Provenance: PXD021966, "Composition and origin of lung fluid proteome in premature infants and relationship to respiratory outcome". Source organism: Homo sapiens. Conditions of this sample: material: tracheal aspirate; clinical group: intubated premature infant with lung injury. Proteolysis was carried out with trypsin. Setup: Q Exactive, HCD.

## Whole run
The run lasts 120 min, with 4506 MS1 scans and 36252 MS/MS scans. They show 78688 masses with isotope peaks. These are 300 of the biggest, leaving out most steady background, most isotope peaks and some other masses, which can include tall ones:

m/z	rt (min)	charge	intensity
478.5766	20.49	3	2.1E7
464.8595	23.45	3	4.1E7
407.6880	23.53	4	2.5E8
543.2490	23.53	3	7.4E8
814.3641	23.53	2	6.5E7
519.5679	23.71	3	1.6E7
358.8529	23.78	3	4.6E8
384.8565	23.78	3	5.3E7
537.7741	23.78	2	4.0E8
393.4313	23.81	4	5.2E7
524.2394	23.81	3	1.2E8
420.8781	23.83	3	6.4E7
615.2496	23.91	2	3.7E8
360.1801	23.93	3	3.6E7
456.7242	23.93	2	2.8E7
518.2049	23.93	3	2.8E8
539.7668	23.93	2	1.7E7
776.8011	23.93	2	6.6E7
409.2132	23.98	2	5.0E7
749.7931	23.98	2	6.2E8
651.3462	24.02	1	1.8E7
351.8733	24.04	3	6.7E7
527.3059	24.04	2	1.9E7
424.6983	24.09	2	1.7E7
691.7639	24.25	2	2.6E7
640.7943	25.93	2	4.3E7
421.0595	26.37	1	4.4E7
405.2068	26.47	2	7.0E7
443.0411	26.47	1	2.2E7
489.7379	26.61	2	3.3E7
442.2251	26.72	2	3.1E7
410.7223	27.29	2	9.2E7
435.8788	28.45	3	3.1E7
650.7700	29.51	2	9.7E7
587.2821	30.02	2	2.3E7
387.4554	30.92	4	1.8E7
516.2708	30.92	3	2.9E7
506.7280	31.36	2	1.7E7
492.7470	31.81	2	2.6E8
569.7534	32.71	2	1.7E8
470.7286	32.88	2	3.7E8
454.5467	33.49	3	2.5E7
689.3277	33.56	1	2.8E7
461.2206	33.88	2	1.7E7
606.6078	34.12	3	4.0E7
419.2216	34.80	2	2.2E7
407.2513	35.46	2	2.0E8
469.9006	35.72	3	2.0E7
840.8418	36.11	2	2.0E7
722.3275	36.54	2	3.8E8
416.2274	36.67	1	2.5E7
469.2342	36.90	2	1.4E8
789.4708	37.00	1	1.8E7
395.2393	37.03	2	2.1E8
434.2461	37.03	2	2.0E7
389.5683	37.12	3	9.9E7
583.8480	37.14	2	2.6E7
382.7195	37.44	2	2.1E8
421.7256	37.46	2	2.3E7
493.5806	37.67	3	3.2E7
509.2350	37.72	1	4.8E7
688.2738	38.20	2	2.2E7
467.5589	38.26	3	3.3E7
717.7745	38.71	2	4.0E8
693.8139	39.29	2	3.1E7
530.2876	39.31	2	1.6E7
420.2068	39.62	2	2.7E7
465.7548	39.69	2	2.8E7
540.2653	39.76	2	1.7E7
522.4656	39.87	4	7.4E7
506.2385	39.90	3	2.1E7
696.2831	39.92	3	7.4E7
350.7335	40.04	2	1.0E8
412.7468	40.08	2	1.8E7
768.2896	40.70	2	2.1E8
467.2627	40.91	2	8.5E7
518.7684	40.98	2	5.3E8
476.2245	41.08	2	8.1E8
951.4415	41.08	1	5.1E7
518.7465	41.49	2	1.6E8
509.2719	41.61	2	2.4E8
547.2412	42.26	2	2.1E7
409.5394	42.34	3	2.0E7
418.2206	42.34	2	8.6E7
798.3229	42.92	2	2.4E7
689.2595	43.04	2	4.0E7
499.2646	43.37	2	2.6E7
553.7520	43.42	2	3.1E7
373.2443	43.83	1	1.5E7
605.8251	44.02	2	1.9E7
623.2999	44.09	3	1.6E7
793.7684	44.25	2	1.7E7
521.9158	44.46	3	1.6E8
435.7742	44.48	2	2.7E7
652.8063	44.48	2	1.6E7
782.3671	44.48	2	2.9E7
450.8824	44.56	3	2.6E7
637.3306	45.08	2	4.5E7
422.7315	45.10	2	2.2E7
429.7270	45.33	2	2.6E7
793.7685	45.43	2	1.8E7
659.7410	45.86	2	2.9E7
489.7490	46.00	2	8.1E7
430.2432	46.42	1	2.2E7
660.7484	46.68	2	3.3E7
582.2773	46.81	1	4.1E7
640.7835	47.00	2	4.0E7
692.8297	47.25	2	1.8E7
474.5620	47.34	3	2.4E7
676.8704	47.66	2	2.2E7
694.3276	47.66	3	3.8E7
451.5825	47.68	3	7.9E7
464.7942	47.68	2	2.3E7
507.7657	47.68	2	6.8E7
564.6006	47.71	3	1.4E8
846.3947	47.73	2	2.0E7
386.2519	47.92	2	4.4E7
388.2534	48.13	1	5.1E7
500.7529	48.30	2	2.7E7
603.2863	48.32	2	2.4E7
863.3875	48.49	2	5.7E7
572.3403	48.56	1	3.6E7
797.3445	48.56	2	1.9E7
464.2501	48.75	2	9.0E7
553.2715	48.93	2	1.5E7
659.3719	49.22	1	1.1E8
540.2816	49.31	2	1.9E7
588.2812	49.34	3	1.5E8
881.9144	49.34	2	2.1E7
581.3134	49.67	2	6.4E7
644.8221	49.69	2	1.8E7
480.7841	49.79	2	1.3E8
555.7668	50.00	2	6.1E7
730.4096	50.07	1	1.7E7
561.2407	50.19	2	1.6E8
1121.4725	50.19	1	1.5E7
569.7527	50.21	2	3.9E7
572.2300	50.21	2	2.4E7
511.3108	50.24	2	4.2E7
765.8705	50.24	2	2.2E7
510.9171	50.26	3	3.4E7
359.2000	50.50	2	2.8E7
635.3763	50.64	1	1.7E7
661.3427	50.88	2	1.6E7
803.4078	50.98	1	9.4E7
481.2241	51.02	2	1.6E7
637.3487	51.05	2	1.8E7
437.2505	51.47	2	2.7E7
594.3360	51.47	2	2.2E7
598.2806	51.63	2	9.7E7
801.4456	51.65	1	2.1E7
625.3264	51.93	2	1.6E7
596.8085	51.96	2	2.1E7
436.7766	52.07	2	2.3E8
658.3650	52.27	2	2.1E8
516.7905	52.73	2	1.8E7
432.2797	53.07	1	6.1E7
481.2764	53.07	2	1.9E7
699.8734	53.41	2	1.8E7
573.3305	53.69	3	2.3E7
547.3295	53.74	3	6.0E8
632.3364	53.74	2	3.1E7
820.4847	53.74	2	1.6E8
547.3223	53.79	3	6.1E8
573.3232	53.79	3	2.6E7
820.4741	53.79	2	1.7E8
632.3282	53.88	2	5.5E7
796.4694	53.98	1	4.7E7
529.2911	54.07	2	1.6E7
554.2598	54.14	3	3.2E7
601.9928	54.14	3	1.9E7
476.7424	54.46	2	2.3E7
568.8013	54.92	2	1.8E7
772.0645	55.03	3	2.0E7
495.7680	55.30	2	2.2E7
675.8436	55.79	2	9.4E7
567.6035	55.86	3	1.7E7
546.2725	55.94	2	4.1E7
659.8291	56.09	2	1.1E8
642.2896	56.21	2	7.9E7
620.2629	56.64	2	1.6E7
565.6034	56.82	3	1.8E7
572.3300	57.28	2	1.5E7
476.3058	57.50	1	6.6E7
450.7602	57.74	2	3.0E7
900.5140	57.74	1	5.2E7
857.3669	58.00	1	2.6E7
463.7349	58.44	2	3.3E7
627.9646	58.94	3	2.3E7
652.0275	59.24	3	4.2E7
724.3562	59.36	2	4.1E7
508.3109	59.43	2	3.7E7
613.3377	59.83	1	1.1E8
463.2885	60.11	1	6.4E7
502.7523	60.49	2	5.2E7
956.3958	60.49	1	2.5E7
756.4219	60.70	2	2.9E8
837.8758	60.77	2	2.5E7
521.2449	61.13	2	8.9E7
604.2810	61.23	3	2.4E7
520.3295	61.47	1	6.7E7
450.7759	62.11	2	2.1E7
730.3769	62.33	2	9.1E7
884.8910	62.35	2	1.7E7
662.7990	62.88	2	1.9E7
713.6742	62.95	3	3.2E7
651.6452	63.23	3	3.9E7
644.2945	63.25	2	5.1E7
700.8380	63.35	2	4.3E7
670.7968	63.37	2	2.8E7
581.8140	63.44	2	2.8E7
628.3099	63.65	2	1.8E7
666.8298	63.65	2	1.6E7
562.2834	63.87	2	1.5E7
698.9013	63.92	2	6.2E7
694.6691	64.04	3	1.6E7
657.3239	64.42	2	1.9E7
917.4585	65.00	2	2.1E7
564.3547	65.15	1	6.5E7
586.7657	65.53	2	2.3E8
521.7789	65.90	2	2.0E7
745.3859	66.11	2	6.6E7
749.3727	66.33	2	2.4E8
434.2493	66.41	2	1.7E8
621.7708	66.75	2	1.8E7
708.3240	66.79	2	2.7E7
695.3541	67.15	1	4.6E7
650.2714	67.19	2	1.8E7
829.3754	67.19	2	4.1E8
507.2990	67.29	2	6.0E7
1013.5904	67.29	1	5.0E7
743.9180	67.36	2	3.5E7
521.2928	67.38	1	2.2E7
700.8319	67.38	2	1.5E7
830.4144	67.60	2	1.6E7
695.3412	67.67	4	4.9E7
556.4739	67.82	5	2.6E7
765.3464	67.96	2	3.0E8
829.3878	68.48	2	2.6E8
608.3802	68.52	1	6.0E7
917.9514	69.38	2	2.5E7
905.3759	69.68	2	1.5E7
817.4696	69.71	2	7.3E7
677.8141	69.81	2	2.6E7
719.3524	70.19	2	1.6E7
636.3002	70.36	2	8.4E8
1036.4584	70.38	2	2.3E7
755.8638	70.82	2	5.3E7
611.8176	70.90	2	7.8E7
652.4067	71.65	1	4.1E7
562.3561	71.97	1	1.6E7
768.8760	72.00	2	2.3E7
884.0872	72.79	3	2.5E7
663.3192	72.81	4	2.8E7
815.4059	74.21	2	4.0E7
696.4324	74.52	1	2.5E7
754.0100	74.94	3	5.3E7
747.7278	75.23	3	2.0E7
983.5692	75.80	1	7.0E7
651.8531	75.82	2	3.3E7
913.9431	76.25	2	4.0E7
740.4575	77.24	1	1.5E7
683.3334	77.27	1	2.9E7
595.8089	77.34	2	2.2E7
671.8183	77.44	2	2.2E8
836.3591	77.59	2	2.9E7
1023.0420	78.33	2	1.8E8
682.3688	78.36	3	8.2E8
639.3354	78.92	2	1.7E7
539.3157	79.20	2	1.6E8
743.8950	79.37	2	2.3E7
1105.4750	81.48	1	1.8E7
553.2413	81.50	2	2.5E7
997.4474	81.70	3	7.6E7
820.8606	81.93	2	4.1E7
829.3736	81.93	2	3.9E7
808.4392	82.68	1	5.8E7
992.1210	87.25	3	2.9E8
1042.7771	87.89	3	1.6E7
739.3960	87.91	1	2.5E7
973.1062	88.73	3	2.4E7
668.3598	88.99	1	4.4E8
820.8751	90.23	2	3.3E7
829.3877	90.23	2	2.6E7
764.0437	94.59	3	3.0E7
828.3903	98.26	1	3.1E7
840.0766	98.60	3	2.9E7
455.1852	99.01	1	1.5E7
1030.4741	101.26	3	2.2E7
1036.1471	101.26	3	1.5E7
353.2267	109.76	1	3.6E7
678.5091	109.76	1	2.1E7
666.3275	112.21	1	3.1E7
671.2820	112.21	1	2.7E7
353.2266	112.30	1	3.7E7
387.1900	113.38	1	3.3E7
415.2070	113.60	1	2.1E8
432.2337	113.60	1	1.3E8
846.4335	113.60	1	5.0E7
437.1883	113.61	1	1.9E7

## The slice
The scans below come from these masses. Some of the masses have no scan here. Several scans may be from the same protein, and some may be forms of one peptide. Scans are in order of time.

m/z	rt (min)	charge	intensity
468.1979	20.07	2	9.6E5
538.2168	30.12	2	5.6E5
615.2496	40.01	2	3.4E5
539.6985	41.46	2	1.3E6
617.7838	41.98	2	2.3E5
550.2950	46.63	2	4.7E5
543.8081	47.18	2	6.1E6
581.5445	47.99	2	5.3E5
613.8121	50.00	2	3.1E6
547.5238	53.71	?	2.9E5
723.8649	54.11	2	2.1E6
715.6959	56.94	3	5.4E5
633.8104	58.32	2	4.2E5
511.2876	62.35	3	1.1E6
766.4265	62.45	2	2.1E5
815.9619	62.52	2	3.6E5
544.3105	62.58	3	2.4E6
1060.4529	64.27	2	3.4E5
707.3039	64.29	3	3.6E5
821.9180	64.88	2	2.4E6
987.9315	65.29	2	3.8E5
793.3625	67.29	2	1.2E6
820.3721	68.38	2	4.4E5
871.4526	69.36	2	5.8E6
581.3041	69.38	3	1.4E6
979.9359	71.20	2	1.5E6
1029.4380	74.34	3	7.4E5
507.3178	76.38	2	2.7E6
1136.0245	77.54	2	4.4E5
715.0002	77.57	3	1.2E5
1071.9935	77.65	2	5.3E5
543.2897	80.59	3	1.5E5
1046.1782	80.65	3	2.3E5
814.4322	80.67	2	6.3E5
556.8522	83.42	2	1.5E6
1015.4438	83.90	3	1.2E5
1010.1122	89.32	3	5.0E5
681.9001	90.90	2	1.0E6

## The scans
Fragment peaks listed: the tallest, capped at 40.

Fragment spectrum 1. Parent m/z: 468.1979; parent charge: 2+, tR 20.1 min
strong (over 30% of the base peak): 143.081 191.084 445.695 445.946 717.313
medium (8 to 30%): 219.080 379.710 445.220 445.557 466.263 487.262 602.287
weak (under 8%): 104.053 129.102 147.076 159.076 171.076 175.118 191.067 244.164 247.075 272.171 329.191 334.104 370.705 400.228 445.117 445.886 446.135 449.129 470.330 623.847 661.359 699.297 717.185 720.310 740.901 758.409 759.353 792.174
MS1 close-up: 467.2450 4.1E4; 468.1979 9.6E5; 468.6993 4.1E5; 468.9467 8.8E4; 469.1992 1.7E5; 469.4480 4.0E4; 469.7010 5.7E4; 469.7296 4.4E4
Ranking:
1. SMDDSAGPR: 0.99
From: Pulmonary surfactant-associated protein B (SFTPB, P07988)
Ion assignments: 175.118 y(1) | 272.171 y(2) | 329.191 y(3) | 400.228 y(4) | 487.262 y(5) | 602.287 y(6) | 717.313 y(7) | 219.080 b(2) | 334.104 b(3) | 449.129 b(4) | 699.297 y(7)-H2O | 191.084 a(2) | 159.076 internal-SA | 247.075 internal-MD | 104.053 immonium M

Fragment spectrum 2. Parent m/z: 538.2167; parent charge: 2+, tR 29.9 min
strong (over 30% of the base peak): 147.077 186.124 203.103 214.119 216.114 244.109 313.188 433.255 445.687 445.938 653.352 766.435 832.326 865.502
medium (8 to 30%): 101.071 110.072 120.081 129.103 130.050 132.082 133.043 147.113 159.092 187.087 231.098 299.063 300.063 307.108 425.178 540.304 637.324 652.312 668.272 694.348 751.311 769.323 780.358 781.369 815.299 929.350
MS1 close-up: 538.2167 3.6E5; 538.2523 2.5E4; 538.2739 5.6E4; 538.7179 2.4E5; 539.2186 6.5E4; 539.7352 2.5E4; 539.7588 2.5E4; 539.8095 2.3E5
Ranking:
1. GWDAHTTC(+57.02)Q: 0.98
From: Pulmonary surfactant-associated protein B (SFTPB, P07988)
Ion assignments: 147.077 y(1) | 307.108 y(2) | 832.326 y(7) | 244.109 b(2) | 668.272 b(6) | 769.323 b(7) | 929.350 b(8) | 130.050 y(1)-NH3 | 815.299 y(7)-NH3 | 751.311 b(7)-H2O | 216.114 a(2) | 425.178 internal-DAHT | 101.071 immonium Q | 110.072 immonium H | 133.043 immonium C(cam) | 159.092 immonium W

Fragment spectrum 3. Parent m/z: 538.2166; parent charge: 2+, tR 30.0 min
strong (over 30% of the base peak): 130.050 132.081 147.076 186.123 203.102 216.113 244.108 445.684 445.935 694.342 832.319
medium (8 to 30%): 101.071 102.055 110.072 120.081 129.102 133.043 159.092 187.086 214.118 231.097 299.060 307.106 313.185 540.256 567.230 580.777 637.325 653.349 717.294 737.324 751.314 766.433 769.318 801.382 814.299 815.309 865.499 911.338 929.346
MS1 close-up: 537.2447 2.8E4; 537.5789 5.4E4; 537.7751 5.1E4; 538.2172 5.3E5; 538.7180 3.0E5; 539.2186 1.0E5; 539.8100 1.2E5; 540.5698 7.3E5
Same precursor as scan 2 and at about the same time. Recurring here: that scan's b(2), b(7), b(8), y(1), y(2) and y(7).
Ranking:
1. GWDAHTTC(+57.02)Q: 0.99
From: Pulmonary surfactant-associated protein B (SFTPB, P07988)
Ion assignments: 147.076 y(1) | 307.106 y(2) | 717.294 y(6) | 832.319 y(7) | 244.108 b(2) | 567.230 b(5) | 769.318 b(7) | 929.346 b(8) | 130.050 y(1)-NH3 | 814.299 y(7)-H2O | 815.309 y(7)-NH3 | 751.314 b(7)-H2O | 911.338 b(8)-H2O | 216.113 a(2) | 203.102 internal-TT | 101.071 immonium Q | 110.072 immonium H | 133.043 immonium C(cam) | 159.092 immonium W

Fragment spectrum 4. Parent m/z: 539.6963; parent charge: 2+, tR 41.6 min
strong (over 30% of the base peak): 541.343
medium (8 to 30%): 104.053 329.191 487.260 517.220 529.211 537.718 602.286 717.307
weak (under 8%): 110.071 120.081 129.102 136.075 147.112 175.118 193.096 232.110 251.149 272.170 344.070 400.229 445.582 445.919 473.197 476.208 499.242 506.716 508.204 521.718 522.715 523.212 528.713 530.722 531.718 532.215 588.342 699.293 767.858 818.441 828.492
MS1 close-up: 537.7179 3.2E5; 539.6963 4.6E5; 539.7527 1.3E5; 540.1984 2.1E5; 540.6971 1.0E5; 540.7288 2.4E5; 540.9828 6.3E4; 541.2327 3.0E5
Relative to scan 1, the neutral mass is about 143.00 Da heavier. Shared peaks include scan 1's y(1), y(2), y(3), y(4), y(5), y(6) and y(7).
Ranking:
1. C(+39.99)SMDDSAGPR: 0.70
2. another sequence or form: 0.30
From: Pulmonary surfactant-associated protein B (SFTPB, P07988), if the peptide is right
Ion assignments: 175.118 y(1) | 272.170 y(2) | 329.191 y(3) | 400.229 y(4) | 487.260 y(5) | 602.286 y(6) | 717.307 y(7) | 344.070 b(3)-H2O | 104.053 immonium M

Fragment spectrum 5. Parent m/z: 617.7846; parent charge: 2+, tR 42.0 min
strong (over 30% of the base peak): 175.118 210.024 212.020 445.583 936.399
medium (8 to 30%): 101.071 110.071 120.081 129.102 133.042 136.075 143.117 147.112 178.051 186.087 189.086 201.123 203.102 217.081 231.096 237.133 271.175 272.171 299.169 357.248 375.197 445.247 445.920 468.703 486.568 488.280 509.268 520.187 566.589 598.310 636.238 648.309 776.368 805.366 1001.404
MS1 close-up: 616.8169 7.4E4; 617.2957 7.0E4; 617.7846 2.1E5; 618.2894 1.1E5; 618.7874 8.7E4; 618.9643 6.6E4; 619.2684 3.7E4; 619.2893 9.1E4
Ranking:
1. AGGIC(+57.02)QC(+57.02)LAER: 0.99
From: Pulmonary surfactant-associated protein B (SFTPB, P07988)
Ion assignments: 175.118 y(1) | 375.197 y(3) | 488.280 y(4) | 648.309 y(5) | 776.368 y(6) | 936.399 y(7) | 468.703 y(7)(2+) | 186.087 b(3) | 299.169 b(4) | 101.071 a(2) | 271.175 a(4) | 133.042 immonium C(cam)

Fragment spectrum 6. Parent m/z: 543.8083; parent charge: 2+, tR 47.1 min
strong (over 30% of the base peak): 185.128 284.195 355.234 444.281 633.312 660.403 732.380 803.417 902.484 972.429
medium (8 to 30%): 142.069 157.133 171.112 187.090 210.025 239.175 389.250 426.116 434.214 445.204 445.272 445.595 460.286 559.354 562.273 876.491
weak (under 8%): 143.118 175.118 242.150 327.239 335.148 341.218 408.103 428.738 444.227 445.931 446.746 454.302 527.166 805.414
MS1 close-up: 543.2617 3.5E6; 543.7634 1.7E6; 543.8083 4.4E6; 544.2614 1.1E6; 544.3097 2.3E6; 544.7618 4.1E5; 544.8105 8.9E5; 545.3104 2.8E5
Ranking:
1. LAVAVAQVC(+57.02)R: 0.99
From: Pulmonary surfactant-associated protein B (SFTPB, P07988)
Ion assignments: 175.118 y(1) | 335.148 y(2) | 434.214 y(3) | 562.273 y(4) | 633.312 y(5) | 732.380 y(6) | 803.417 y(7) | 902.484 y(8) | 185.128 b(2) | 284.195 b(3) | 355.234 b(4) | 454.302 b(5) | 157.133 a(2) | 327.239 a(4) | 143.118 internal-AV-CO | 171.112 internal-AV | 242.150 internal-AVA | 341.218 internal-AVAV

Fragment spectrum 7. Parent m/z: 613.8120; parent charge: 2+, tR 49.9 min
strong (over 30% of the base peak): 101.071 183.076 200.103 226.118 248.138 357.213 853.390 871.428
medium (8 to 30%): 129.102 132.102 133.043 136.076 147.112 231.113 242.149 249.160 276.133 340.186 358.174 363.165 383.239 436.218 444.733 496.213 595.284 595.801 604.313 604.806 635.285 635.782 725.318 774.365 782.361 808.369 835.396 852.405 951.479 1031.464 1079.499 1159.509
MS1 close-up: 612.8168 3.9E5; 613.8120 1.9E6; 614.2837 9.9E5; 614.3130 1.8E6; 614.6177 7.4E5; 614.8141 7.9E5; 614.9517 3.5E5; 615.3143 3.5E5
Ranking:
1. QFVEQHTPQL: 0.65
2. another sequence or form: 0.35
From: Pulmonary surfactant-associated protein B (SFTPB, P07988), if the peptide is right
Ion assignments: 132.102 y(1) | 357.213 y(3) | 852.405 y(7) | 951.479 y(8) | 276.133 b(2) | 242.149 y(2)-H2O | 340.186 y(3)-NH3 | 835.396 y(7)-NH3 | 358.174 b(3)-NH3 | 853.390 b(7)-NH3 | 101.071 a(1) | 248.138 a(2) | 604.806 parent-H2O(2+) | 496.213 internal-EQHT

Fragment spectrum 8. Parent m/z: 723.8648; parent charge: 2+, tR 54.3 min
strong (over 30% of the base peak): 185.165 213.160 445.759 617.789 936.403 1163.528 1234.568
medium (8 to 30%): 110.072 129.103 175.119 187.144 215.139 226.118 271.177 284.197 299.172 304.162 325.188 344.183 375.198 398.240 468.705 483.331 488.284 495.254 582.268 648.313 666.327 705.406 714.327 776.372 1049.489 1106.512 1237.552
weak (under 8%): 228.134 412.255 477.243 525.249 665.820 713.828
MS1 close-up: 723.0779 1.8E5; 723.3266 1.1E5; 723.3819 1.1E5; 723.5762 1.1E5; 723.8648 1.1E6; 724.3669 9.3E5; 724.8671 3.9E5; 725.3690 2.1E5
Compared with scan 5, this peptide measures about 212.16 Da heavier. Shared peaks include scan 5's y(1), y(3), y(4), y(5), y(6), y(7) and y(7)(2+). Shifted by that mass: that scan's b(3) to 398.240 (b(5) here).
Ranking:
1. LVAGGIC(+57.02)QC(+57.02)LAER: 0.99
From: Pulmonary surfactant-associated protein B (SFTPB, P07988)
Ion assignments: 175.119 y(1) | 304.162 y(2) | 375.198 y(3) | 488.284 y(4) | 648.313 y(5) | 776.372 y(6) | 936.403 y(7) | 468.705 y(7)(2+) | 1049.489 y(8) | 525.249 y(8)(2+) | 1106.512 y(9) | 1163.528 y(10) | 582.268 y(10)(2+) | 1234.568 y(11) | 617.789 y(11)(2+) | 213.160 b(2) | 284.197 b(3) | 398.240 b(5) | 185.165 a(2) | 228.134 internal-VAG | 299.172 internal-AGGI

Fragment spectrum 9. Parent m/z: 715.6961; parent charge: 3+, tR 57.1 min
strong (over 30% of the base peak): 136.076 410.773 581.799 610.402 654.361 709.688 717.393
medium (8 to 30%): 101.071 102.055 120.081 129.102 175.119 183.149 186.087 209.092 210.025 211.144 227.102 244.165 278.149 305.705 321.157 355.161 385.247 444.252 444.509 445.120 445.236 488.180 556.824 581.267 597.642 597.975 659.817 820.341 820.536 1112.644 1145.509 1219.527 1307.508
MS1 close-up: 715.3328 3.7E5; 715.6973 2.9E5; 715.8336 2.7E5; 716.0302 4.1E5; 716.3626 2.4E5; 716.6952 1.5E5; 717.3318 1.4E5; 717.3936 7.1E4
Ranking:
1. QPEPEQEPGMSDPLPKPLR: 0.90
From: Pulmonary surfactant-associated protein B (SFTPB, P07988)
Ion assignments: 175.119 y(1) | 610.402 y(5) | 305.705 y(5)(2+) | 820.536 y(7) | 410.773 y(7)(2+) | 654.361 y(12)(2+) | 597.642 y(16)(3+) | 355.161 b(3) | 209.092 b(2)-NH3 | 820.341 b(7)-H2O | 1307.508 b(12)-H2O | 101.071 a(1) | 709.688 parent-H2O(3+) | 488.180 internal-PGMSD | 102.055 immonium E | 597.975 y(16)(3+)+i

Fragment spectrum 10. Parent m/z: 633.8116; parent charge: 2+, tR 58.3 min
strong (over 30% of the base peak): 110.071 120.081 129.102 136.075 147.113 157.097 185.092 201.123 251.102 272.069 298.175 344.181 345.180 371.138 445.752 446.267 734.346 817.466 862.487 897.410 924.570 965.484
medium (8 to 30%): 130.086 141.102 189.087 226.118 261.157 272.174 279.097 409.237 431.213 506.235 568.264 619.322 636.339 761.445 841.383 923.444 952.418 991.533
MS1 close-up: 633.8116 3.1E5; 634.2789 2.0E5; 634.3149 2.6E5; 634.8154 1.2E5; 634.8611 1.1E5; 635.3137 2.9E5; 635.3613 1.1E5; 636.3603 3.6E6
Ranking:
1. SPLQC(+57.02)IHSPDL: 0.99
From: Pulmonary surfactant-associated protein B (SFTPB, P07988)
Ion assignments: 344.181 y(3) | 431.213 y(4) | 841.383 y(7) | 185.092 b(2) | 298.175 b(3) | 923.444 b(8) | 952.418 y(8)-NH3 | 157.097 a(2) | 110.071 immonium H

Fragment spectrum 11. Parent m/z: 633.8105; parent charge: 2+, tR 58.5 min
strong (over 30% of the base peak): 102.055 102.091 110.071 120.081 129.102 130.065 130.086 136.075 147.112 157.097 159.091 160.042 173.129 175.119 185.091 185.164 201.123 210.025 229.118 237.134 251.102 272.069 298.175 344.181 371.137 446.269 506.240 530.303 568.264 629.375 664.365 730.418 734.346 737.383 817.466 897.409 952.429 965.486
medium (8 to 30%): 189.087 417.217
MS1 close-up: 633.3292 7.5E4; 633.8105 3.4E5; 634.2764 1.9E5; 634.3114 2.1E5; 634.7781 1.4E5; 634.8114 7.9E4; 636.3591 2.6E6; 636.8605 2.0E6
Same precursor as scan 10 and at about the same time. Recurring here: that scan's b(2), b(3) and y(3).
Ranking:
1. SPLQC(+57.02)IHSPDL: 0.60
2. another sequence or form: 0.40
From: Pulmonary surfactant-associated protein B (SFTPB, P07988), if the peptide is right
Ion assignments: 344.181 y(3) | 568.264 y(5) | 185.091 b(2) | 298.175 b(3) | 229.118 y(2)-H2O | 952.429 y(8)-NH3 | 157.097 a(2) | 110.071 immonium H

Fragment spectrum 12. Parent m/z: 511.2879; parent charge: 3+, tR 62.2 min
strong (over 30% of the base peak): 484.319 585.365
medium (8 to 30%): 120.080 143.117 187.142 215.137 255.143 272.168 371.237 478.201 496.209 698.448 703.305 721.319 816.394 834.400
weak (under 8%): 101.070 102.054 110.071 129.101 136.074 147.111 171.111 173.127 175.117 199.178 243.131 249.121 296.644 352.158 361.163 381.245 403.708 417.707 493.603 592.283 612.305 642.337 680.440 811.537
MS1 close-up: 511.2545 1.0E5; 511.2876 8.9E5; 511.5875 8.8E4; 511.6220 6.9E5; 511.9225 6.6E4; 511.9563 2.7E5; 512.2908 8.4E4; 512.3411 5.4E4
Ranking:
1. EQHTPQLLTLVPR: 0.99
From: Pulmonary surfactant-associated protein B (SFTPB, P07988)
Ion assignments: 175.117 y(1) | 272.168 y(2) | 371.237 y(3) | 484.319 y(4) | 585.365 y(5) | 698.448 y(6) | 811.537 y(7) | 496.209 b(4) | 721.319 b(6) | 361.163 b(6)(2+) | 834.400 b(7) | 417.707 b(7)(2+) | 255.143 y(2)-NH3 | 680.440 y(6)-H2O | 478.201 b(4)-H2O | 703.305 b(6)-H2O | 352.158 b(6)-H2O(2+) | 816.394 b(7)-H2O | 102.054 a(1) | 187.142 internal-LT-CO | 215.137 internal-LT | 101.070 immonium Q | 110.071 immonium H

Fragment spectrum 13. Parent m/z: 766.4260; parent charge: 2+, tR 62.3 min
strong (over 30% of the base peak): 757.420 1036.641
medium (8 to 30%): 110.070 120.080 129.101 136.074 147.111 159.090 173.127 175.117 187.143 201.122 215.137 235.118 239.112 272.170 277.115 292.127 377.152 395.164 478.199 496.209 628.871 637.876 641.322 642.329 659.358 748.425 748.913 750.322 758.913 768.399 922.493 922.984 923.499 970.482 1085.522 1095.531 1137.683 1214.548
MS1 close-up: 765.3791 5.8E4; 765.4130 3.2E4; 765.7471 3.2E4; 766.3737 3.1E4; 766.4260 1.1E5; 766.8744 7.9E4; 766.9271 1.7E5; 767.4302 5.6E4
Same neutral mass as scan 12, in a different charge state and at about the same time. Shared peaks include that scan's b(4), y(1) and y(2).
Ranking:
1. EQHTPQLLTLVPR: 0.90
From: Pulmonary surfactant-associated protein B (SFTPB, P07988)
Ion assignments: 175.117 y(1) | 272.170 y(2) | 1036.641 y(9) | 1137.683 y(10) | 637.876 y(11)(2+) | 395.164 b(3) | 496.209 b(4) | 628.871 y(11)-H2O(2+) | 377.152 b(3)-H2O | 478.199 b(4)-H2O | 757.420 parent-H2O(2+) | 187.143 internal-LT-CO | 215.137 internal-LT | 239.112 internal-HT | 110.070 immonium H

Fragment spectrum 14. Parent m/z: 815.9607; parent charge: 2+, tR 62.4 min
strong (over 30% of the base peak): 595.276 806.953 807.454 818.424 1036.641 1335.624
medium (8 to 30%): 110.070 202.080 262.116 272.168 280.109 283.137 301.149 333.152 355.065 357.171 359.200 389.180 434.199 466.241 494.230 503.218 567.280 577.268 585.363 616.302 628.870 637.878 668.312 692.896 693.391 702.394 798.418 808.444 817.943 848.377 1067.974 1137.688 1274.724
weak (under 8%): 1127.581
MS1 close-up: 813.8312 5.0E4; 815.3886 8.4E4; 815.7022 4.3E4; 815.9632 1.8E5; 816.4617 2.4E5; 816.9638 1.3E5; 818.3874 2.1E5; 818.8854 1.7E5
Relative to scan 12, this peptide measures about 99.06 Da heavier. Shared peaks include scan 12's y(2) and y(5). Moved by the same mass: scan 12's b(4) to 595.276 (b(5) here).
Ranking:
1. VEQHTPQLLTLVPR: 0.90
From: Pulmonary surfactant-associated protein B (SFTPB, P07988)
Ion assignments: 272.168 y(2) | 585.363 y(5) | 1036.641 y(9) | 1137.688 y(10) | 1274.724 y(11) | 637.878 y(11)(2+) | 357.171 b(3) | 494.230 b(4) | 595.276 b(5) | 628.870 y(11)-H2O(2+) | 692.896 y(12)-H2O(2+) | 693.391 y(12)-NH3(2+) | 577.268 b(5)-H2O | 567.280 a(5) | 806.953 parent-H2O(2+) | 807.454 parent-NH3(2+) | 110.070 immonium H

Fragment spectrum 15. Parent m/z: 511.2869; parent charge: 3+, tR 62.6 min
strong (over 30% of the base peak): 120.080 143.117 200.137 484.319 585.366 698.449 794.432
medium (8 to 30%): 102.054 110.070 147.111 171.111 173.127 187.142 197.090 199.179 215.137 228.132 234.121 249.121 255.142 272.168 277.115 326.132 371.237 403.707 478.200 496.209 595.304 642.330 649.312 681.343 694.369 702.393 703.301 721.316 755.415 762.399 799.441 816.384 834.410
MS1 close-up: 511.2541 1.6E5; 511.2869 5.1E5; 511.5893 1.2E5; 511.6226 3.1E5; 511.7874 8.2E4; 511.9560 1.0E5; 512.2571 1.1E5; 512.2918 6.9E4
Same precursor as scan 12 and at about the same time. Recurring here: that scan's b(4), b(6), b(7), y(2), y(3), y(4), y(5) and y(6).
Ranking:
1. EQHTPQLLTLVPR: 0.99
From: Pulmonary surfactant-associated protein B (SFTPB, P07988)
Ion assignments: 272.168 y(2) | 371.237 y(3) | 484.319 y(4) | 585.366 y(5) | 698.449 y(6) | 496.209 b(4) | 721.316 b(6) | 834.410 b(7) | 255.142 y(2)-NH3 | 478.200 b(4)-H2O | 703.301 b(6)-H2O | 816.384 b(7)-H2O | 102.054 a(1) | 110.070 immonium H

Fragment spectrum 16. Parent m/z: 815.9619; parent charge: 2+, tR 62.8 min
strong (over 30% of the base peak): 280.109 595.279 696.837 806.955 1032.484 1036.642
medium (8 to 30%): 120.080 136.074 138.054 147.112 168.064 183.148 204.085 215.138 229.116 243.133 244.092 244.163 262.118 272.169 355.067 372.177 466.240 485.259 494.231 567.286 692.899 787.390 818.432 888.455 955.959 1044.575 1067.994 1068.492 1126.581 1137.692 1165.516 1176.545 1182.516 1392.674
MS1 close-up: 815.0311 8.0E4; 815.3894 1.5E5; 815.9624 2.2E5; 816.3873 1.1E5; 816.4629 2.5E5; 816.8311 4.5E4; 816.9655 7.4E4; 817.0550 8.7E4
The same precursor as scan 14 and at about the same time. Recurring here: that scan's b(4), b(5), y(2), y(9) and y(10).
Ranking:
1. VEQHTPQLLTLVPR: 0.75
2. another sequence or form: 0.25
From: Pulmonary surfactant-associated protein B (SFTPB, P07988), if the peptide is right
Ion assignments: 272.169 y(2) | 1036.642 y(9) | 1137.692 y(10) | 229.116 b(2) | 494.231 b(4) | 595.279 b(5) | 692.899 y(12)-H2O(2+) | 466.240 a(4) | 567.286 a(5) | 806.955 parent-H2O(2+)

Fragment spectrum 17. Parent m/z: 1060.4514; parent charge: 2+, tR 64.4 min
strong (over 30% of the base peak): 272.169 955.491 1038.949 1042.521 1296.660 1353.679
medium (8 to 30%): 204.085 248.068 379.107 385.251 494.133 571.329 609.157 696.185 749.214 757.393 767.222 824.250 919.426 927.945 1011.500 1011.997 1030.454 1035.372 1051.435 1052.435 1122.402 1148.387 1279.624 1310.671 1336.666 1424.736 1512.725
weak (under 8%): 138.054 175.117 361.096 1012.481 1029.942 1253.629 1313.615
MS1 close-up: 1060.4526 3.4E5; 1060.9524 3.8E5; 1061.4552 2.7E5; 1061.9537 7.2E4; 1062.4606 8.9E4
Ranking:
1. C(+57.02)SMDDSAGPR(+0.98)SPTGEWLPR: 0.90
From: Pulmonary surfactant-associated protein B (SFTPB, P07988)
Ion assignments: 175.117 y(1) | 272.169 y(2) | 385.251 y(3) | 571.329 y(4) | 757.393 y(6) | 955.491 y(8) | 1042.521 y(9) | 1296.660 y(11) | 1353.679 y(12) | 248.068 b(2) | 379.107 b(3) | 494.133 b(4) | 609.157 b(5) | 696.185 b(6) | 767.222 b(7) | 824.250 b(8) | 1279.624 y(11)-NH3 | 361.096 b(3)-H2O | 749.214 b(7)-H2O | 1148.387 b(11)-NH3

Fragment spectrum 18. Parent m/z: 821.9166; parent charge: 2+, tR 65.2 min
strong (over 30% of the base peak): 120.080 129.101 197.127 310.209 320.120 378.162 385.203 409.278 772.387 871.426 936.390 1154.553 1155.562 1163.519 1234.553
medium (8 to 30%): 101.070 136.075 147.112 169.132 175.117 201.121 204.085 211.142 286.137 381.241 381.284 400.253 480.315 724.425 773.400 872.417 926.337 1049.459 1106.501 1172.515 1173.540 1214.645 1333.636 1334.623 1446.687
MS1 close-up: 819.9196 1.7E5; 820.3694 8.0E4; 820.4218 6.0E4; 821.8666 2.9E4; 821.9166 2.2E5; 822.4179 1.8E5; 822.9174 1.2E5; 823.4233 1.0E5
Against scan 8, the neutral mass is about 196.10 Da heavier. The peaks in common include that scan's y(1), y(7), y(9), y(10) and y(11).
Ranking:
1. VPLVAGGIC(+57.02)QC(+57.02)LAER: 0.99
From: Pulmonary surfactant-associated protein B (SFTPB, P07988)
Ion assignments: 175.117 y(1) | 936.390 y(7) | 1049.459 y(8) | 1106.501 y(9) | 1163.519 y(10) | 1234.553 y(11) | 1333.636 y(12) | 1446.687 y(13) | 772.387 y(14)(2+) | 197.127 b(2) | 310.209 b(3) | 409.278 b(4) | 480.315 b(5) | 1155.562 b(11) | 169.132 a(2) | 381.284 a(4) | 211.142 internal-PL | 101.070 immonium Q

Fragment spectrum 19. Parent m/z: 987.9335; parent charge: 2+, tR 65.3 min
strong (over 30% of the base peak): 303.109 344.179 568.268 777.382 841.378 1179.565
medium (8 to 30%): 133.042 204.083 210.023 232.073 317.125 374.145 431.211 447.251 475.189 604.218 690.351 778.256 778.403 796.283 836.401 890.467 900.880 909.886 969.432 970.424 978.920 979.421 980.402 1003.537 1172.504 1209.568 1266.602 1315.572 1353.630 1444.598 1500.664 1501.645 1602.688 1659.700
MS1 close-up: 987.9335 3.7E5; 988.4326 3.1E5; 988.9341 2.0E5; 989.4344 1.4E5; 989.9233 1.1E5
Relative to scan 10, the neutral mass is about 708.24 Da heavier. Shared peaks include that scan's y(3), y(4) and y(7).
Ranking:
1. GVC(+57.02)GTM(+15.99)SSPLQC(+57.02)IHSPDL: 0.99
From: Pulmonary surfactant-associated protein B (SFTPB, P07988)
Ion assignments: 344.179 y(3) | 431.211 y(4) | 568.268 y(5) | 841.378 y(7) | 969.432 y(8) | 1179.565 y(10) | 1266.602 y(11) | 1353.630 y(12) | 1500.664 y(13) | 909.886 y(16)(2+) | 317.125 b(3) | 374.145 b(4) | 475.189 b(5) | 796.283 b(8) | 900.880 y(16)-H2O(2+) | 604.218 b(6)-H2O | 978.920 parent-H2O(2+) | 979.421 parent-NH3(2+) | 133.042 immonium C(cam)

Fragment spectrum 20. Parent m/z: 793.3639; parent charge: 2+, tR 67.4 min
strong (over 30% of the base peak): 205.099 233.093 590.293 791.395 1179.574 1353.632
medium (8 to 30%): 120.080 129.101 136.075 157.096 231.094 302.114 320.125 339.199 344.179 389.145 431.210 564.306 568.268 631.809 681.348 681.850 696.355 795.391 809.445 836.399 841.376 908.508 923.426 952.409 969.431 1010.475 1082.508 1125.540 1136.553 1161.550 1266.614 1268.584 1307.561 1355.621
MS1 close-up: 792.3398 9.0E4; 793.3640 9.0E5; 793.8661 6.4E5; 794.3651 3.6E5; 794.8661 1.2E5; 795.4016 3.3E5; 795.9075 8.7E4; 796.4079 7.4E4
Compared with scan 10, this peptide measures about 319.10 Da heavier. The peaks in common include scan 10's y(3), y(4) and y(7).
Ranking:
1. TMSSPLQC(+57.02)IHSPDL: 0.99
From: Pulmonary surfactant-associated protein B (SFTPB, P07988)
Ion assignments: 344.179 y(3) | 431.210 y(4) | 568.268 y(5) | 681.348 y(6) | 841.376 y(7) | 969.431 y(8) | 1082.508 y(9) | 1179.574 y(10) | 590.293 y(10)(2+) | 1266.614 y(11) | 1353.632 y(12) | 233.093 b(2) | 320.125 b(3) | 952.409 y(8)-NH3 | 1161.550 y(10)-H2O | 302.114 b(3)-H2O | 389.145 b(4)-H2O | 205.099 a(2) | 339.199 internal-PLQ

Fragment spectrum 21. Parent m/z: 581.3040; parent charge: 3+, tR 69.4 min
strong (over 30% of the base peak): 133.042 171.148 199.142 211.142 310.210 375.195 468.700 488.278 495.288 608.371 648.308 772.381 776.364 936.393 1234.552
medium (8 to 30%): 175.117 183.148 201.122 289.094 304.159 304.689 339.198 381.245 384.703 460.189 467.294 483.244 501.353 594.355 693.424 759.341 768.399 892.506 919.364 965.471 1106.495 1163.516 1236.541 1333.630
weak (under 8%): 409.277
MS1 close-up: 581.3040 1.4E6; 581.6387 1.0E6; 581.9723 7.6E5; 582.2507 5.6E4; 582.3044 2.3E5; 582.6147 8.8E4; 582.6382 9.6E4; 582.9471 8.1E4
Relative to scan 18, this peptide measures about 99.07 Da heavier. The peaks in common include scan 18's y(1), y(7), y(9), y(10), y(11), y(12) and y(14)(2+). Shifted by that mass: scan 18's b(3) to 409.277 (b(4) here).
Ranking:
1. VVPLVAGGIC(+57.02)QC(+57.02)LAER: 0.99
From: Pulmonary surfactant-associated protein B (SFTPB, P07988)
Ion assignments: 175.117 y(1) | 304.159 y(2) | 375.195 y(3) | 488.278 y(4) | 648.308 y(5) | 776.364 y(6) | 936.393 y(7) | 468.700 y(7)(2+) | 1106.495 y(9) | 1163.516 y(10) | 1234.552 y(11) | 1333.630 y(12) | 772.381 y(14)(2+) | 199.142 b(2) | 409.277 b(4) | 693.424 b(8) | 759.341 y(6)-NH3 | 919.364 y(7)-NH3 | 460.189 y(7)-NH3(2+) | 171.148 a(2) | 183.148 internal-PL-CO | 211.142 internal-PL | 289.094 internal-C(+57.02)Q | 310.210 internal-VPL | 381.245 internal-PLVA | 495.288 internal-PLVAGG | 133.042 immonium C(cam)

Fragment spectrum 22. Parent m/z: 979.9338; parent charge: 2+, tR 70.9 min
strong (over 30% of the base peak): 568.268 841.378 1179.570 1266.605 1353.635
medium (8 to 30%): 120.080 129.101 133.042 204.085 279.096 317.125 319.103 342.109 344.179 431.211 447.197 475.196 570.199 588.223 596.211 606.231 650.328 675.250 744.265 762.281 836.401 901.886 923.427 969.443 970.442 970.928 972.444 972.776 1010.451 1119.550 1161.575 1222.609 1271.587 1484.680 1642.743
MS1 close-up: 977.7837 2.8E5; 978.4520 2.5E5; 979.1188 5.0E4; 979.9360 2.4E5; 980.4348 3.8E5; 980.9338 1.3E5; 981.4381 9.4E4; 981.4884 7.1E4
Against scan 19, this peptide measures about 16.00 Da lighter. Recurring here: that scan's y(3), y(4), y(5), y(7), y(8), y(10), y(11) and y(12). Moved by the same mass, divided by the ion's charge: scan 19's y(13) to 1484.680, y(16)(2+) to 901.886.
Ranking:
1. GVC(+57.02)GTMSSPLQC(+57.02)IHSPDL: 0.99
From: Pulmonary surfactant-associated protein B (SFTPB, P07988)
Ion assignments: 344.179 y(3) | 431.211 y(4) | 568.268 y(5) | 841.378 y(7) | 969.443 y(8) | 1179.570 y(10) | 1266.605 y(11) | 1353.635 y(12) | 1484.680 y(13) | 1642.743 y(15) | 901.886 y(16)(2+) | 317.125 b(3) | 475.196 b(5) | 606.231 b(6) | 1161.575 y(10)-H2O | 588.223 b(6)-H2O | 675.250 b(7)-H2O | 762.281 b(8)-H2O | 129.101 a(2) | 447.197 a(5) | 970.928 parent-H2O(2+) | 319.103 internal-C(+57.02)GT | 133.042 immonium C(cam) | 970.442 y(8)+i

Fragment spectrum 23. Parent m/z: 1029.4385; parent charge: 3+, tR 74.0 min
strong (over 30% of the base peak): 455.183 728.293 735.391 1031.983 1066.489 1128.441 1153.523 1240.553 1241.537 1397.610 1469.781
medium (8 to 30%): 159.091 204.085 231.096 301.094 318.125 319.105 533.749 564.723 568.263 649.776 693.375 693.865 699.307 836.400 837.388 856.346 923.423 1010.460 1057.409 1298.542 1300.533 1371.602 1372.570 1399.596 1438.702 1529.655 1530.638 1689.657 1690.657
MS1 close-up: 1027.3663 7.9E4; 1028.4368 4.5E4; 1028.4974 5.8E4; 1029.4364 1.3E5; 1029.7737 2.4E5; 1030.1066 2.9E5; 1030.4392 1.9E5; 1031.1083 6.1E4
Ranking:
1. GWDAHTTC(+57.02)QALGVC(+57.02)GTMSSPLQC(+57.02)IHSPD: 0.99
From: Pulmonary surfactant-associated protein B (SFTPB, P07988)
Ion assignments: 231.096 y(2) | 318.125 y(3) | 455.183 y(4) | 568.263 y(5) | 728.293 y(6) | 856.346 y(7) | 1066.489 y(9) | 533.749 y(9)(2+) | 1153.523 y(10) | 1240.553 y(11) | 1371.602 y(12) | 1529.655 y(14) | 1689.657 y(15) | 1057.409 b(9) | 1128.441 b(10) | 564.723 b(10)(2+) | 1241.537 b(11) | 1298.542 b(12) | 649.776 b(12)(2+) | 1397.610 b(13) | 699.307 b(13)(2+) | 301.094 internal-C(+57.02)GT-H2O | 319.105 internal-C(+57.02)GT | 159.091 immonium W | 1690.657 y(15)+i

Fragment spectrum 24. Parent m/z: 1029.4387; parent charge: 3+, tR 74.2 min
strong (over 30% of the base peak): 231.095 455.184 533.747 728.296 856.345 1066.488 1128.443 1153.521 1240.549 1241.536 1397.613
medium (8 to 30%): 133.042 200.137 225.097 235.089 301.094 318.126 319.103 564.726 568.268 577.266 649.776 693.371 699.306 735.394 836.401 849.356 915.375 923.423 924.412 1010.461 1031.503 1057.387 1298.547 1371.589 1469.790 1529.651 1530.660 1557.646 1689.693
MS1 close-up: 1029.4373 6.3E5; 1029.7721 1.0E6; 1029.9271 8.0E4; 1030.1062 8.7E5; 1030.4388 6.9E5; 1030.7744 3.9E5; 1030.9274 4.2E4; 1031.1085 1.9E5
The same precursor as scan 23 and at about the same time. The peaks in common include scan 23's y(6), y(9), y(9)(2+), y(10), y(11), y(12), y(14) and y(15).
Ranking:
1. GWDAHTTC(+57.02)QALGVC(+57.02)GTMSSPLQC(+57.02)IHSPD: 0.99
From: Pulmonary surfactant-associated protein B (SFTPB, P07988)
Ion assignments: 231.095 y(2) | 318.126 y(3) | 455.184 y(4) | 568.268 y(5) | 728.296 y(6) | 1066.488 y(9) | 533.747 y(9)(2+) | 1153.521 y(10) | 577.266 y(10)(2+) | 1240.549 y(11) | 1371.589 y(12) | 1529.651 y(14) | 1689.693 y(15) | 1128.443 b(10) | 564.726 b(10)(2+) | 1241.536 b(11) | 1298.547 b(12) | 649.776 b(12)(2+) | 1397.613 b(13) | 699.306 b(13)(2+) | 1557.646 b(14) | 849.356 b(16)-H2O(2+) | 225.097 internal-HS | 301.094 internal-C(+57.02)GT-H2O | 319.103 internal-C(+57.02)GT | 133.042 immonium C(cam) | 1530.660 y(14)+i

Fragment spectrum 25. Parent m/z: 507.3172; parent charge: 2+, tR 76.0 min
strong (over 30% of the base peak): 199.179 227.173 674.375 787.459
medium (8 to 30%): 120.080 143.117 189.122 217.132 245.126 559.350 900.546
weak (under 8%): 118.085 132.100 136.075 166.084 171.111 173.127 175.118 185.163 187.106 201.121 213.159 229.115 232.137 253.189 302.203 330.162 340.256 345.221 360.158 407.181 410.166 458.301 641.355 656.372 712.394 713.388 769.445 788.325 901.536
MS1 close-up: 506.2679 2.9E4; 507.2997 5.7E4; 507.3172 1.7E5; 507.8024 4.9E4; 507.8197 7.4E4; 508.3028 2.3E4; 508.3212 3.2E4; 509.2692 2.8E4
Ranking:
1. ILLDTLLGR: 0.99
From: Pulmonary surfactant-associated protein B (SFTPB, P07988)
Ion assignments: 175.118 y(1) | 232.137 y(2) | 345.221 y(3) | 458.301 y(4) | 559.350 y(5) | 674.375 y(6) | 787.459 y(7) | 900.546 y(8) | 227.173 b(2) | 340.256 b(3) | 656.372 y(6)-H2O | 769.445 y(7)-H2O | 199.179 a(2) | 143.117 internal-LG-CO | 171.111 internal-LG | 201.121 internal-LD-CO | 229.115 internal-LD | 330.162 internal-LDT

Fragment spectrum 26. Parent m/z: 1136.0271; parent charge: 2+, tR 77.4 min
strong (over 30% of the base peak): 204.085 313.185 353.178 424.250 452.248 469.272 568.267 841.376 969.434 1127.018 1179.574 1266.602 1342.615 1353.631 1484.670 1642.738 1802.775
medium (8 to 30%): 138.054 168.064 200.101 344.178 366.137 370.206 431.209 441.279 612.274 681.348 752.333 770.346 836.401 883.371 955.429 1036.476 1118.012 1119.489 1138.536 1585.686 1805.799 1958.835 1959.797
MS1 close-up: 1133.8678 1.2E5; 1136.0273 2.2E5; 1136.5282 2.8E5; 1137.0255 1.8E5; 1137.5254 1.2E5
Relative to scan 22, the neutral mass is about 312.19 Da heavier. The peaks in common include that scan's y(5), y(7), y(8), y(10), y(11), y(12), y(13) and y(15).
Ranking:
1. QALGVC(+57.02)GTMSSPLQC(+57.02)IHSPDL: 0.99
From: Pulmonary surfactant-associated protein B (SFTPB, P07988)
Ion assignments: 344.178 y(3) | 431.209 y(4) | 568.267 y(5) | 681.348 y(6) | 841.376 y(7) | 969.434 y(8) | 1179.574 y(10) | 1266.602 y(11) | 1353.631 y(12) | 1484.670 y(13) | 1642.738 y(15) | 1802.775 y(16) | 1036.476 y(19)(2+) | 200.101 b(2) | 313.185 b(3) | 370.206 b(4) | 469.272 b(5) | 353.178 b(4)-NH3 | 452.248 b(5)-NH3 | 612.274 b(6)-NH3 | 770.346 b(8)-NH3 | 955.429 b(18)-H2O(2+) | 441.279 a(5) | 1127.018 parent-H2O(2+)

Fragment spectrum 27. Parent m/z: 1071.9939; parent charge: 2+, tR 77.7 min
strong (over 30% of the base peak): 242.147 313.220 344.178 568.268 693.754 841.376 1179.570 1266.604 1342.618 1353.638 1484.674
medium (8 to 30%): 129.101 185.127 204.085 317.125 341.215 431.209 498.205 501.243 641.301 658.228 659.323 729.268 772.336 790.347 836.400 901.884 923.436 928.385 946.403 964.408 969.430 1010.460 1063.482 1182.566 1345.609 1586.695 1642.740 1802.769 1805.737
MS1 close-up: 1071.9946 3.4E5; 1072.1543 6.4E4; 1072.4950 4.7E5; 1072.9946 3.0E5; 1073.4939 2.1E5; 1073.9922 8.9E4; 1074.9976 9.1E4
Compared with scan 26, this peptide measures about 128.07 Da lighter. Shared peaks include scan 26's y(7), y(8), y(10), y(11), y(12), y(13), y(15) and y(16). Moved by the same mass: that scan's b(4) to 242.147 (b(3) here), b(5) to 341.215 (b(4) here).
Ranking:
1. ALGVC(+57.02)GTMSSPLQC(+57.02)IHSPDL: 0.99
From: Pulmonary surfactant-associated protein B (SFTPB, P07988)
Ion assignments: 344.178 y(3) | 431.209 y(4) | 568.268 y(5) | 841.376 y(7) | 969.430 y(8) | 1179.570 y(10) | 1266.604 y(11) | 1353.638 y(12) | 1484.674 y(13) | 1642.740 y(15) | 1802.769 y(16) | 901.884 y(16)(2+) | 185.127 b(2) | 242.147 b(3) | 341.215 b(4) | 501.243 b(5) | 790.347 b(8) | 964.408 b(10) | 641.301 b(7)-H2O | 772.336 b(8)-H2O | 946.403 b(10)-H2O | 313.220 a(4) | 1063.482 parent-NH3(2+) | 317.125 internal-GVC(+57.02) | 498.205 internal-C(+57.02)IHS

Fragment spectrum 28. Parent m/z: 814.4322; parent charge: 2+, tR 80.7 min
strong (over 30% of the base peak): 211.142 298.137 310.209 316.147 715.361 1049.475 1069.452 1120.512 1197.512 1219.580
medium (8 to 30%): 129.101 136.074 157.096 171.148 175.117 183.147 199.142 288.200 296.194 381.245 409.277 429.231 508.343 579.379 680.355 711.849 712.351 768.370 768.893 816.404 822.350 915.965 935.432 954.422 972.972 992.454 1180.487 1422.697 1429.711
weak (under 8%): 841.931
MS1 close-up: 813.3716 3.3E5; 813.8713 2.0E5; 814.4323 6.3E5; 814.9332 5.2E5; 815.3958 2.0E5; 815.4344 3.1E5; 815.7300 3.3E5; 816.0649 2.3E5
Relative to scan 21, this peptide measures about 114.04 Da lighter. The peaks in common include scan 21's b(2), b(4) and y(1). Shifted by that mass: scan 21's b(8) to 579.379 (b(6) here), y(7) to 822.350, y(9) to 992.454, y(10) to 1049.475, y(11) to 1120.512.
Ranking:
1. VVPLVAGGICQCLAER: 0.99
From: Pulmonary surfactant-associated protein B (SFTPB, P07988)
Ion assignments: 175.117 y(1) | 822.350 y(7) | 935.432 y(8) | 992.454 y(9) | 1049.475 y(10) | 1120.512 y(11) | 1219.580 y(12) | 1429.711 y(14) | 715.361 y(14)(2+) | 199.142 b(2) | 296.194 b(3) | 409.277 b(4) | 508.343 b(5) | 579.379 b(6) | 171.148 a(2) | 183.147 internal-PL-CO | 211.142 internal-PL | 310.209 internal-VPL | 381.245 internal-PLVA

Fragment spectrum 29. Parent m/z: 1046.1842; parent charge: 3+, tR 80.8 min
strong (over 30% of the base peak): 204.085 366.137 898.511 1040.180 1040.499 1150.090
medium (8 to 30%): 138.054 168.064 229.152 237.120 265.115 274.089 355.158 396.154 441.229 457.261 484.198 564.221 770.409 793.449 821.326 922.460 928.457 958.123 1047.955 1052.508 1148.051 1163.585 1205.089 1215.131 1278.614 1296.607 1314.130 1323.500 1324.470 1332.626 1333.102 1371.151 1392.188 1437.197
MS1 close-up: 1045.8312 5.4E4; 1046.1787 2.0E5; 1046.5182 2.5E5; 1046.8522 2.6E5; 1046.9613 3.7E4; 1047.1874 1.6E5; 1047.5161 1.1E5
Ranking:
1. QPEPEQEP(+15.99)GMSDPLPKPLRDPLPDPLLD: 0.30
2. QPEPEQEPGM(+15.99)SDPLPKPLRDPLPDPLLD: 0.30
3. another sequence or form: 0.40
These differ only in where the modification sits.
From: Pulmonary surfactant-associated protein B (SFTPB, P07988), if the peptide is right
Ion assignments (best match): 457.261 y(4) | 793.449 y(14)(2+) | 898.511 y(16)(2+) | 1150.090 y(21)(2+) | 355.158 b(3) | 564.221 b(5)-NH3 | 821.326 b(7)-NH3 | 1323.500 b(12)-H2O | 1437.197 b(26)-NH3(2+) | 1040.180 parent-H2O(3+) | 1040.499 parent-NH3(3+) | 484.198 internal-EPEQ

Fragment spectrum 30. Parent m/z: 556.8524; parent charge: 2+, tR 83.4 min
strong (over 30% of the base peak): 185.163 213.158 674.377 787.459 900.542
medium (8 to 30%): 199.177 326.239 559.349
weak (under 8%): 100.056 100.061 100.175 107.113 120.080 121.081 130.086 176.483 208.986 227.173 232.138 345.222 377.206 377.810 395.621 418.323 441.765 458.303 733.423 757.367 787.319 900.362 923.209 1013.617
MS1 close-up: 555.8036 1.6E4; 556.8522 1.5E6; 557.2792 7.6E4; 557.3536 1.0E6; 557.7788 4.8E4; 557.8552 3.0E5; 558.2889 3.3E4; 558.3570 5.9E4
Against scan 25, this peptide measures about 99.07 Da heavier. Recurring here: scan 25's y(2), y(3), y(4), y(5), y(6), y(7) and y(8). Shifted by that mass: that scan's b(2) to 326.239 (b(3) here).
Ranking:
1. VILLDTLLGR: 0.99
From: Pulmonary surfactant-associated protein B (SFTPB, P07988)
Ion assignments: 232.138 y(2) | 345.222 y(3) | 458.303 y(4) | 559.349 y(5) | 674.377 y(6) | 787.459 y(7) | 900.542 y(8) | 1013.617 y(9) | 213.158 b(2) | 326.239 b(3) | 441.765 y(8)-H2O(2+) | 185.163 a(2) | 199.177 internal-IL-CO | 227.173 internal-IL

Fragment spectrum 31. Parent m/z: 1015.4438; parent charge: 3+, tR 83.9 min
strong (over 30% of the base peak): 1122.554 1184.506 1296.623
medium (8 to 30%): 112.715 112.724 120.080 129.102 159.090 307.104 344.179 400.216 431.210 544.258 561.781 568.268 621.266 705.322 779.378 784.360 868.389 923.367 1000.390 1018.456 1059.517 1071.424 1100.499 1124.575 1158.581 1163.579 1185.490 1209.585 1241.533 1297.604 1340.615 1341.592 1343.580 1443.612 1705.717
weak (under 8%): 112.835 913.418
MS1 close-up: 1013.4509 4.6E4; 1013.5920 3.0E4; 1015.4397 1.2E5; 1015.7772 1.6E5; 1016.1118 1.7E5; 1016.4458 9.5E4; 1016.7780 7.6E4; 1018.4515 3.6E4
Compared with scan 19, this peptide measures about 1069.46 Da heavier. Recurring here: that scan's y(3), y(4) and y(5). Moved by the same mass: that scan's b(4) to 1443.612 (b(14) here).
Ranking:
1. GWDAHTTCQALGVCGTM(+15.99)SSPLQCIHSPDL: 0.90
From: Pulmonary surfactant-associated protein B (SFTPB, P07988)
Ion assignments: 344.179 y(3) | 431.210 y(4) | 568.268 y(5) | 784.360 y(7) | 1122.554 y(10) | 561.781 y(10)(2+) | 1209.585 y(11) | 1296.623 y(12) | 1000.390 b(9) | 1071.424 b(10) | 1184.506 b(11) | 1241.533 b(12) | 621.266 b(12)(2+) | 1443.612 b(14) | 159.090 immonium W

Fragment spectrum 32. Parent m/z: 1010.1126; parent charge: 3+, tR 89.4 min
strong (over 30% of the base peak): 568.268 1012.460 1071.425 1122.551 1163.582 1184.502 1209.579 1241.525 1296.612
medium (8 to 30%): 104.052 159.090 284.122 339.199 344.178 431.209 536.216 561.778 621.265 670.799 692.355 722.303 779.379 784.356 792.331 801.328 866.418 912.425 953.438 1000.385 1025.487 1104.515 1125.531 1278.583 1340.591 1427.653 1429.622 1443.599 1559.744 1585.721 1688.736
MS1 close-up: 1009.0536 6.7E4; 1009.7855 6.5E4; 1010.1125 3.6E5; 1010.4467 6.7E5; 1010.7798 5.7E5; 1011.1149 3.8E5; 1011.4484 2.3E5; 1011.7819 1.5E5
Compared with scan 31, the neutral mass is about 15.99 Da lighter. Recurring here: that scan's y(3), y(4), y(5), y(7), y(10), y(10)(2+), y(11) and y(12).
Ranking:
1. GWDAHTTCQALGVCGTMSSPLQCIHSPDL: 0.99
From: Pulmonary surfactant-associated protein B (SFTPB, P07988)
Ion assignments: 344.178 y(3) | 431.209 y(4) | 568.268 y(5) | 784.356 y(7) | 1122.551 y(10) | 561.778 y(10)(2+) | 1209.579 y(11) | 1296.612 y(12) | 1427.653 y(13) | 1585.721 y(15) | 1688.736 y(16) | 1000.385 b(9) | 1071.425 b(10) | 536.216 b(10)(2+) | 1184.502 b(11) | 1241.525 b(12) | 621.265 b(12)(2+) | 1340.591 b(13) | 670.799 b(13)(2+) | 1443.599 b(14) | 722.303 b(14)(2+) | 792.331 b(16)-H2O(2+) | 339.199 internal-PLQ | 104.052 immonium M | 159.090 immonium W

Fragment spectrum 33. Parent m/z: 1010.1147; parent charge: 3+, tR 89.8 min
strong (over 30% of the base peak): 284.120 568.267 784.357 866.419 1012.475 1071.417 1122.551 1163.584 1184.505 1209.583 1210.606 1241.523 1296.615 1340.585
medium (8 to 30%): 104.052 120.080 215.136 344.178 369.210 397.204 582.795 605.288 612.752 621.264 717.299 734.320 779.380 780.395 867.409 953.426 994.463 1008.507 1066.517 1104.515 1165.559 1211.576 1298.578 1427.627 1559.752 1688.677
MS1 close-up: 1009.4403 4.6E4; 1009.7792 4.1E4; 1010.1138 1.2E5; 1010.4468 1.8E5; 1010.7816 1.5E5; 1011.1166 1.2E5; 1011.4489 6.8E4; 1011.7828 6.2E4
Same precursor as scan 32 and at about the same time. Shared peaks include scan 32's b(12)(2+), b(13), y(3), y(5), y(7), y(10), y(11) and y(12).
Ranking:
1. GWDAHTTCQALGVCGTMSSPLQCIHSPDL: 0.90
From: Pulmonary surfactant-associated protein B (SFTPB, P07988)
Ion assignments: 344.178 y(3) | 568.267 y(5) | 784.357 y(7) | 1122.551 y(10) | 1209.583 y(11) | 605.288 y(11)(2+) | 1296.615 y(12) | 284.120 b(5)(2+) | 1071.417 b(10) | 1184.505 b(11) | 1241.523 b(12) | 621.264 b(12)(2+) | 1340.585 b(13) | 612.752 b(12)-NH3(2+) | 104.052 immonium M

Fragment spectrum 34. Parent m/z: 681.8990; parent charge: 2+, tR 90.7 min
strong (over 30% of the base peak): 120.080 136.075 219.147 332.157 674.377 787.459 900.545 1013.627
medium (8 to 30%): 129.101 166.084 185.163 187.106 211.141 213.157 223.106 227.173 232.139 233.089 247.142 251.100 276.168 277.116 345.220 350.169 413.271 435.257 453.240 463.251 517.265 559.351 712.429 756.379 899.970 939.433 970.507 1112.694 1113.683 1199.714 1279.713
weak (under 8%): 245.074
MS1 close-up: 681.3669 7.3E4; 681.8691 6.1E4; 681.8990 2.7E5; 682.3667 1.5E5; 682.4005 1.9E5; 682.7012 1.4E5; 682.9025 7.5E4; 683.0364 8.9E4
Relative to scan 30, the neutral mass is about 250.09 Da heavier. Recurring here: that scan's y(2), y(3), y(5), y(6), y(7), y(8) and y(9). Shifted by that mass: scan 30's b(2) to 463.251 (b(4) here).
Ranking:
1. YSVILLDTLLGR: 0.99
From: Pulmonary surfactant-associated protein B (SFTPB, P07988)
Ion assignments: 232.139 y(2) | 345.220 y(3) | 559.351 y(5) | 674.377 y(6) | 787.459 y(7) | 900.545 y(8) | 1013.627 y(9) | 1112.694 y(10) | 1199.714 y(11) | 251.100 b(2) | 350.169 b(3) | 463.251 b(4) | 233.089 b(2)-H2O | 332.157 b(3)-H2O | 223.106 a(2) | 435.257 a(4) | 185.163 internal-VI-CO | 187.106 internal-SV | 213.157 internal-VI | 227.173 internal-IL | 413.271 internal-SVIL | 136.075 immonium Y

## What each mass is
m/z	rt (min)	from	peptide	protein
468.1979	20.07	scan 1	SMDDSAGPR	SFTPB
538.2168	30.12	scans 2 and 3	GWDAHTTC(+57.02)Q	SFTPB
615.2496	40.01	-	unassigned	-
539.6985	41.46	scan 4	C(+39.99)SMDDSAGPR (uncertain)	SFTPB, if the peptide is right
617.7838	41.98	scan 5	AGGIC(+57.02)QC(+57.02)LAER	SFTPB
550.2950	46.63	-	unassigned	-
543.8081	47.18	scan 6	LAVAVAQVC(+57.02)R	SFTPB
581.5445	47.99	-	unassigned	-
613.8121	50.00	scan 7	QFVEQHTPQL (uncertain)	SFTPB, if the peptide is right
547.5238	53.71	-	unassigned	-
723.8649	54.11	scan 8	LVAGGIC(+57.02)QC(+57.02)LAER	SFTPB
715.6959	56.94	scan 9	QPEPEQEPGMSDPLPKPLR	SFTPB
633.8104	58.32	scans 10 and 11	SPLQC(+57.02)IHSPDL	SFTPB
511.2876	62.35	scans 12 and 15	EQHTPQLLTLVPR	SFTPB
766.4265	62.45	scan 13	EQHTPQLLTLVPR	SFTPB
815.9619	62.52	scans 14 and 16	VEQHTPQLLTLVPR	SFTPB
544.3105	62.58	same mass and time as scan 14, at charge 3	VEQHTPQLLTLVPR	SFTPB
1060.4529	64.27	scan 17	C(+57.02)SMDDSAGPR(+0.98)SPTGEWLPR	SFTPB
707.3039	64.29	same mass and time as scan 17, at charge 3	C(+57.02)SMDDSAGPR(+0.98)SPTGEWLPR	SFTPB
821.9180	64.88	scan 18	VPLVAGGIC(+57.02)QC(+57.02)LAER	SFTPB
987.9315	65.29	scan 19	GVC(+57.02)GTM(+15.99)SSPLQC(+57.02)IHSPDL	SFTPB
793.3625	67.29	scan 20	TMSSPLQC(+57.02)IHSPDL	SFTPB
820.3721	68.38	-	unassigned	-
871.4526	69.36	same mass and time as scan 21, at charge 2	VVPLVAGGIC(+57.02)QC(+57.02)LAER	SFTPB
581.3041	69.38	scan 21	VVPLVAGGIC(+57.02)QC(+57.02)LAER	SFTPB
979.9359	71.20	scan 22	GVC(+57.02)GTMSSPLQC(+57.02)IHSPDL	SFTPB
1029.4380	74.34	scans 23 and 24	GWDAHTTC(+57.02)QALGVC(+57.02)GTMSSPLQC(+57.02)IHSPD	SFTPB
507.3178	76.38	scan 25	ILLDTLLGR	SFTPB
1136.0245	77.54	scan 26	QALGVC(+57.02)GTMSSPLQC(+57.02)IHSPDL	SFTPB
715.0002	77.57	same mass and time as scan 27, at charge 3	ALGVC(+57.02)GTMSSPLQC(+57.02)IHSPDL	SFTPB
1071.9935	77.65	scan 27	ALGVC(+57.02)GTMSSPLQC(+57.02)IHSPDL	SFTPB
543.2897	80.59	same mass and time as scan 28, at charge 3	VVPLVAGGICQCLAER	SFTPB
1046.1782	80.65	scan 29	QPEPEQEP(+15.99)GMSDPLPKPLRDPLPDPLLD (only a guess)	SFTPB, if the peptide is right
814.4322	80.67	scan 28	VVPLVAGGICQCLAER	SFTPB
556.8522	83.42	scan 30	VILLDTLLGR	SFTPB
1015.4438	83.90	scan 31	GWDAHTTCQALGVCGTM(+15.99)SSPLQCIHSPDL	SFTPB
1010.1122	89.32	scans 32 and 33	GWDAHTTCQALGVCGTMSSPLQCIHSPDL	SFTPB
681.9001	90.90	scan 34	YSVILLDTLLGR	SFTPB

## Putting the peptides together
- Scans 1, 2, 3, 5, 6, 8, 9, 10, 12, 13, 14, 15, 17, 18, 19, 20, 21, 22, 23, 24, 25, 26, 27, 28, 30, 31, 32, 33 and 34: 21 peptides of Pulmonary surfactant-associated protein B (SFTPB, P07988). These scans cover residues 147-165, 227-264, 277-295 and 339-381 of its 381 residues. Scans 4, 7, 11, 16 and 29 may belong here too.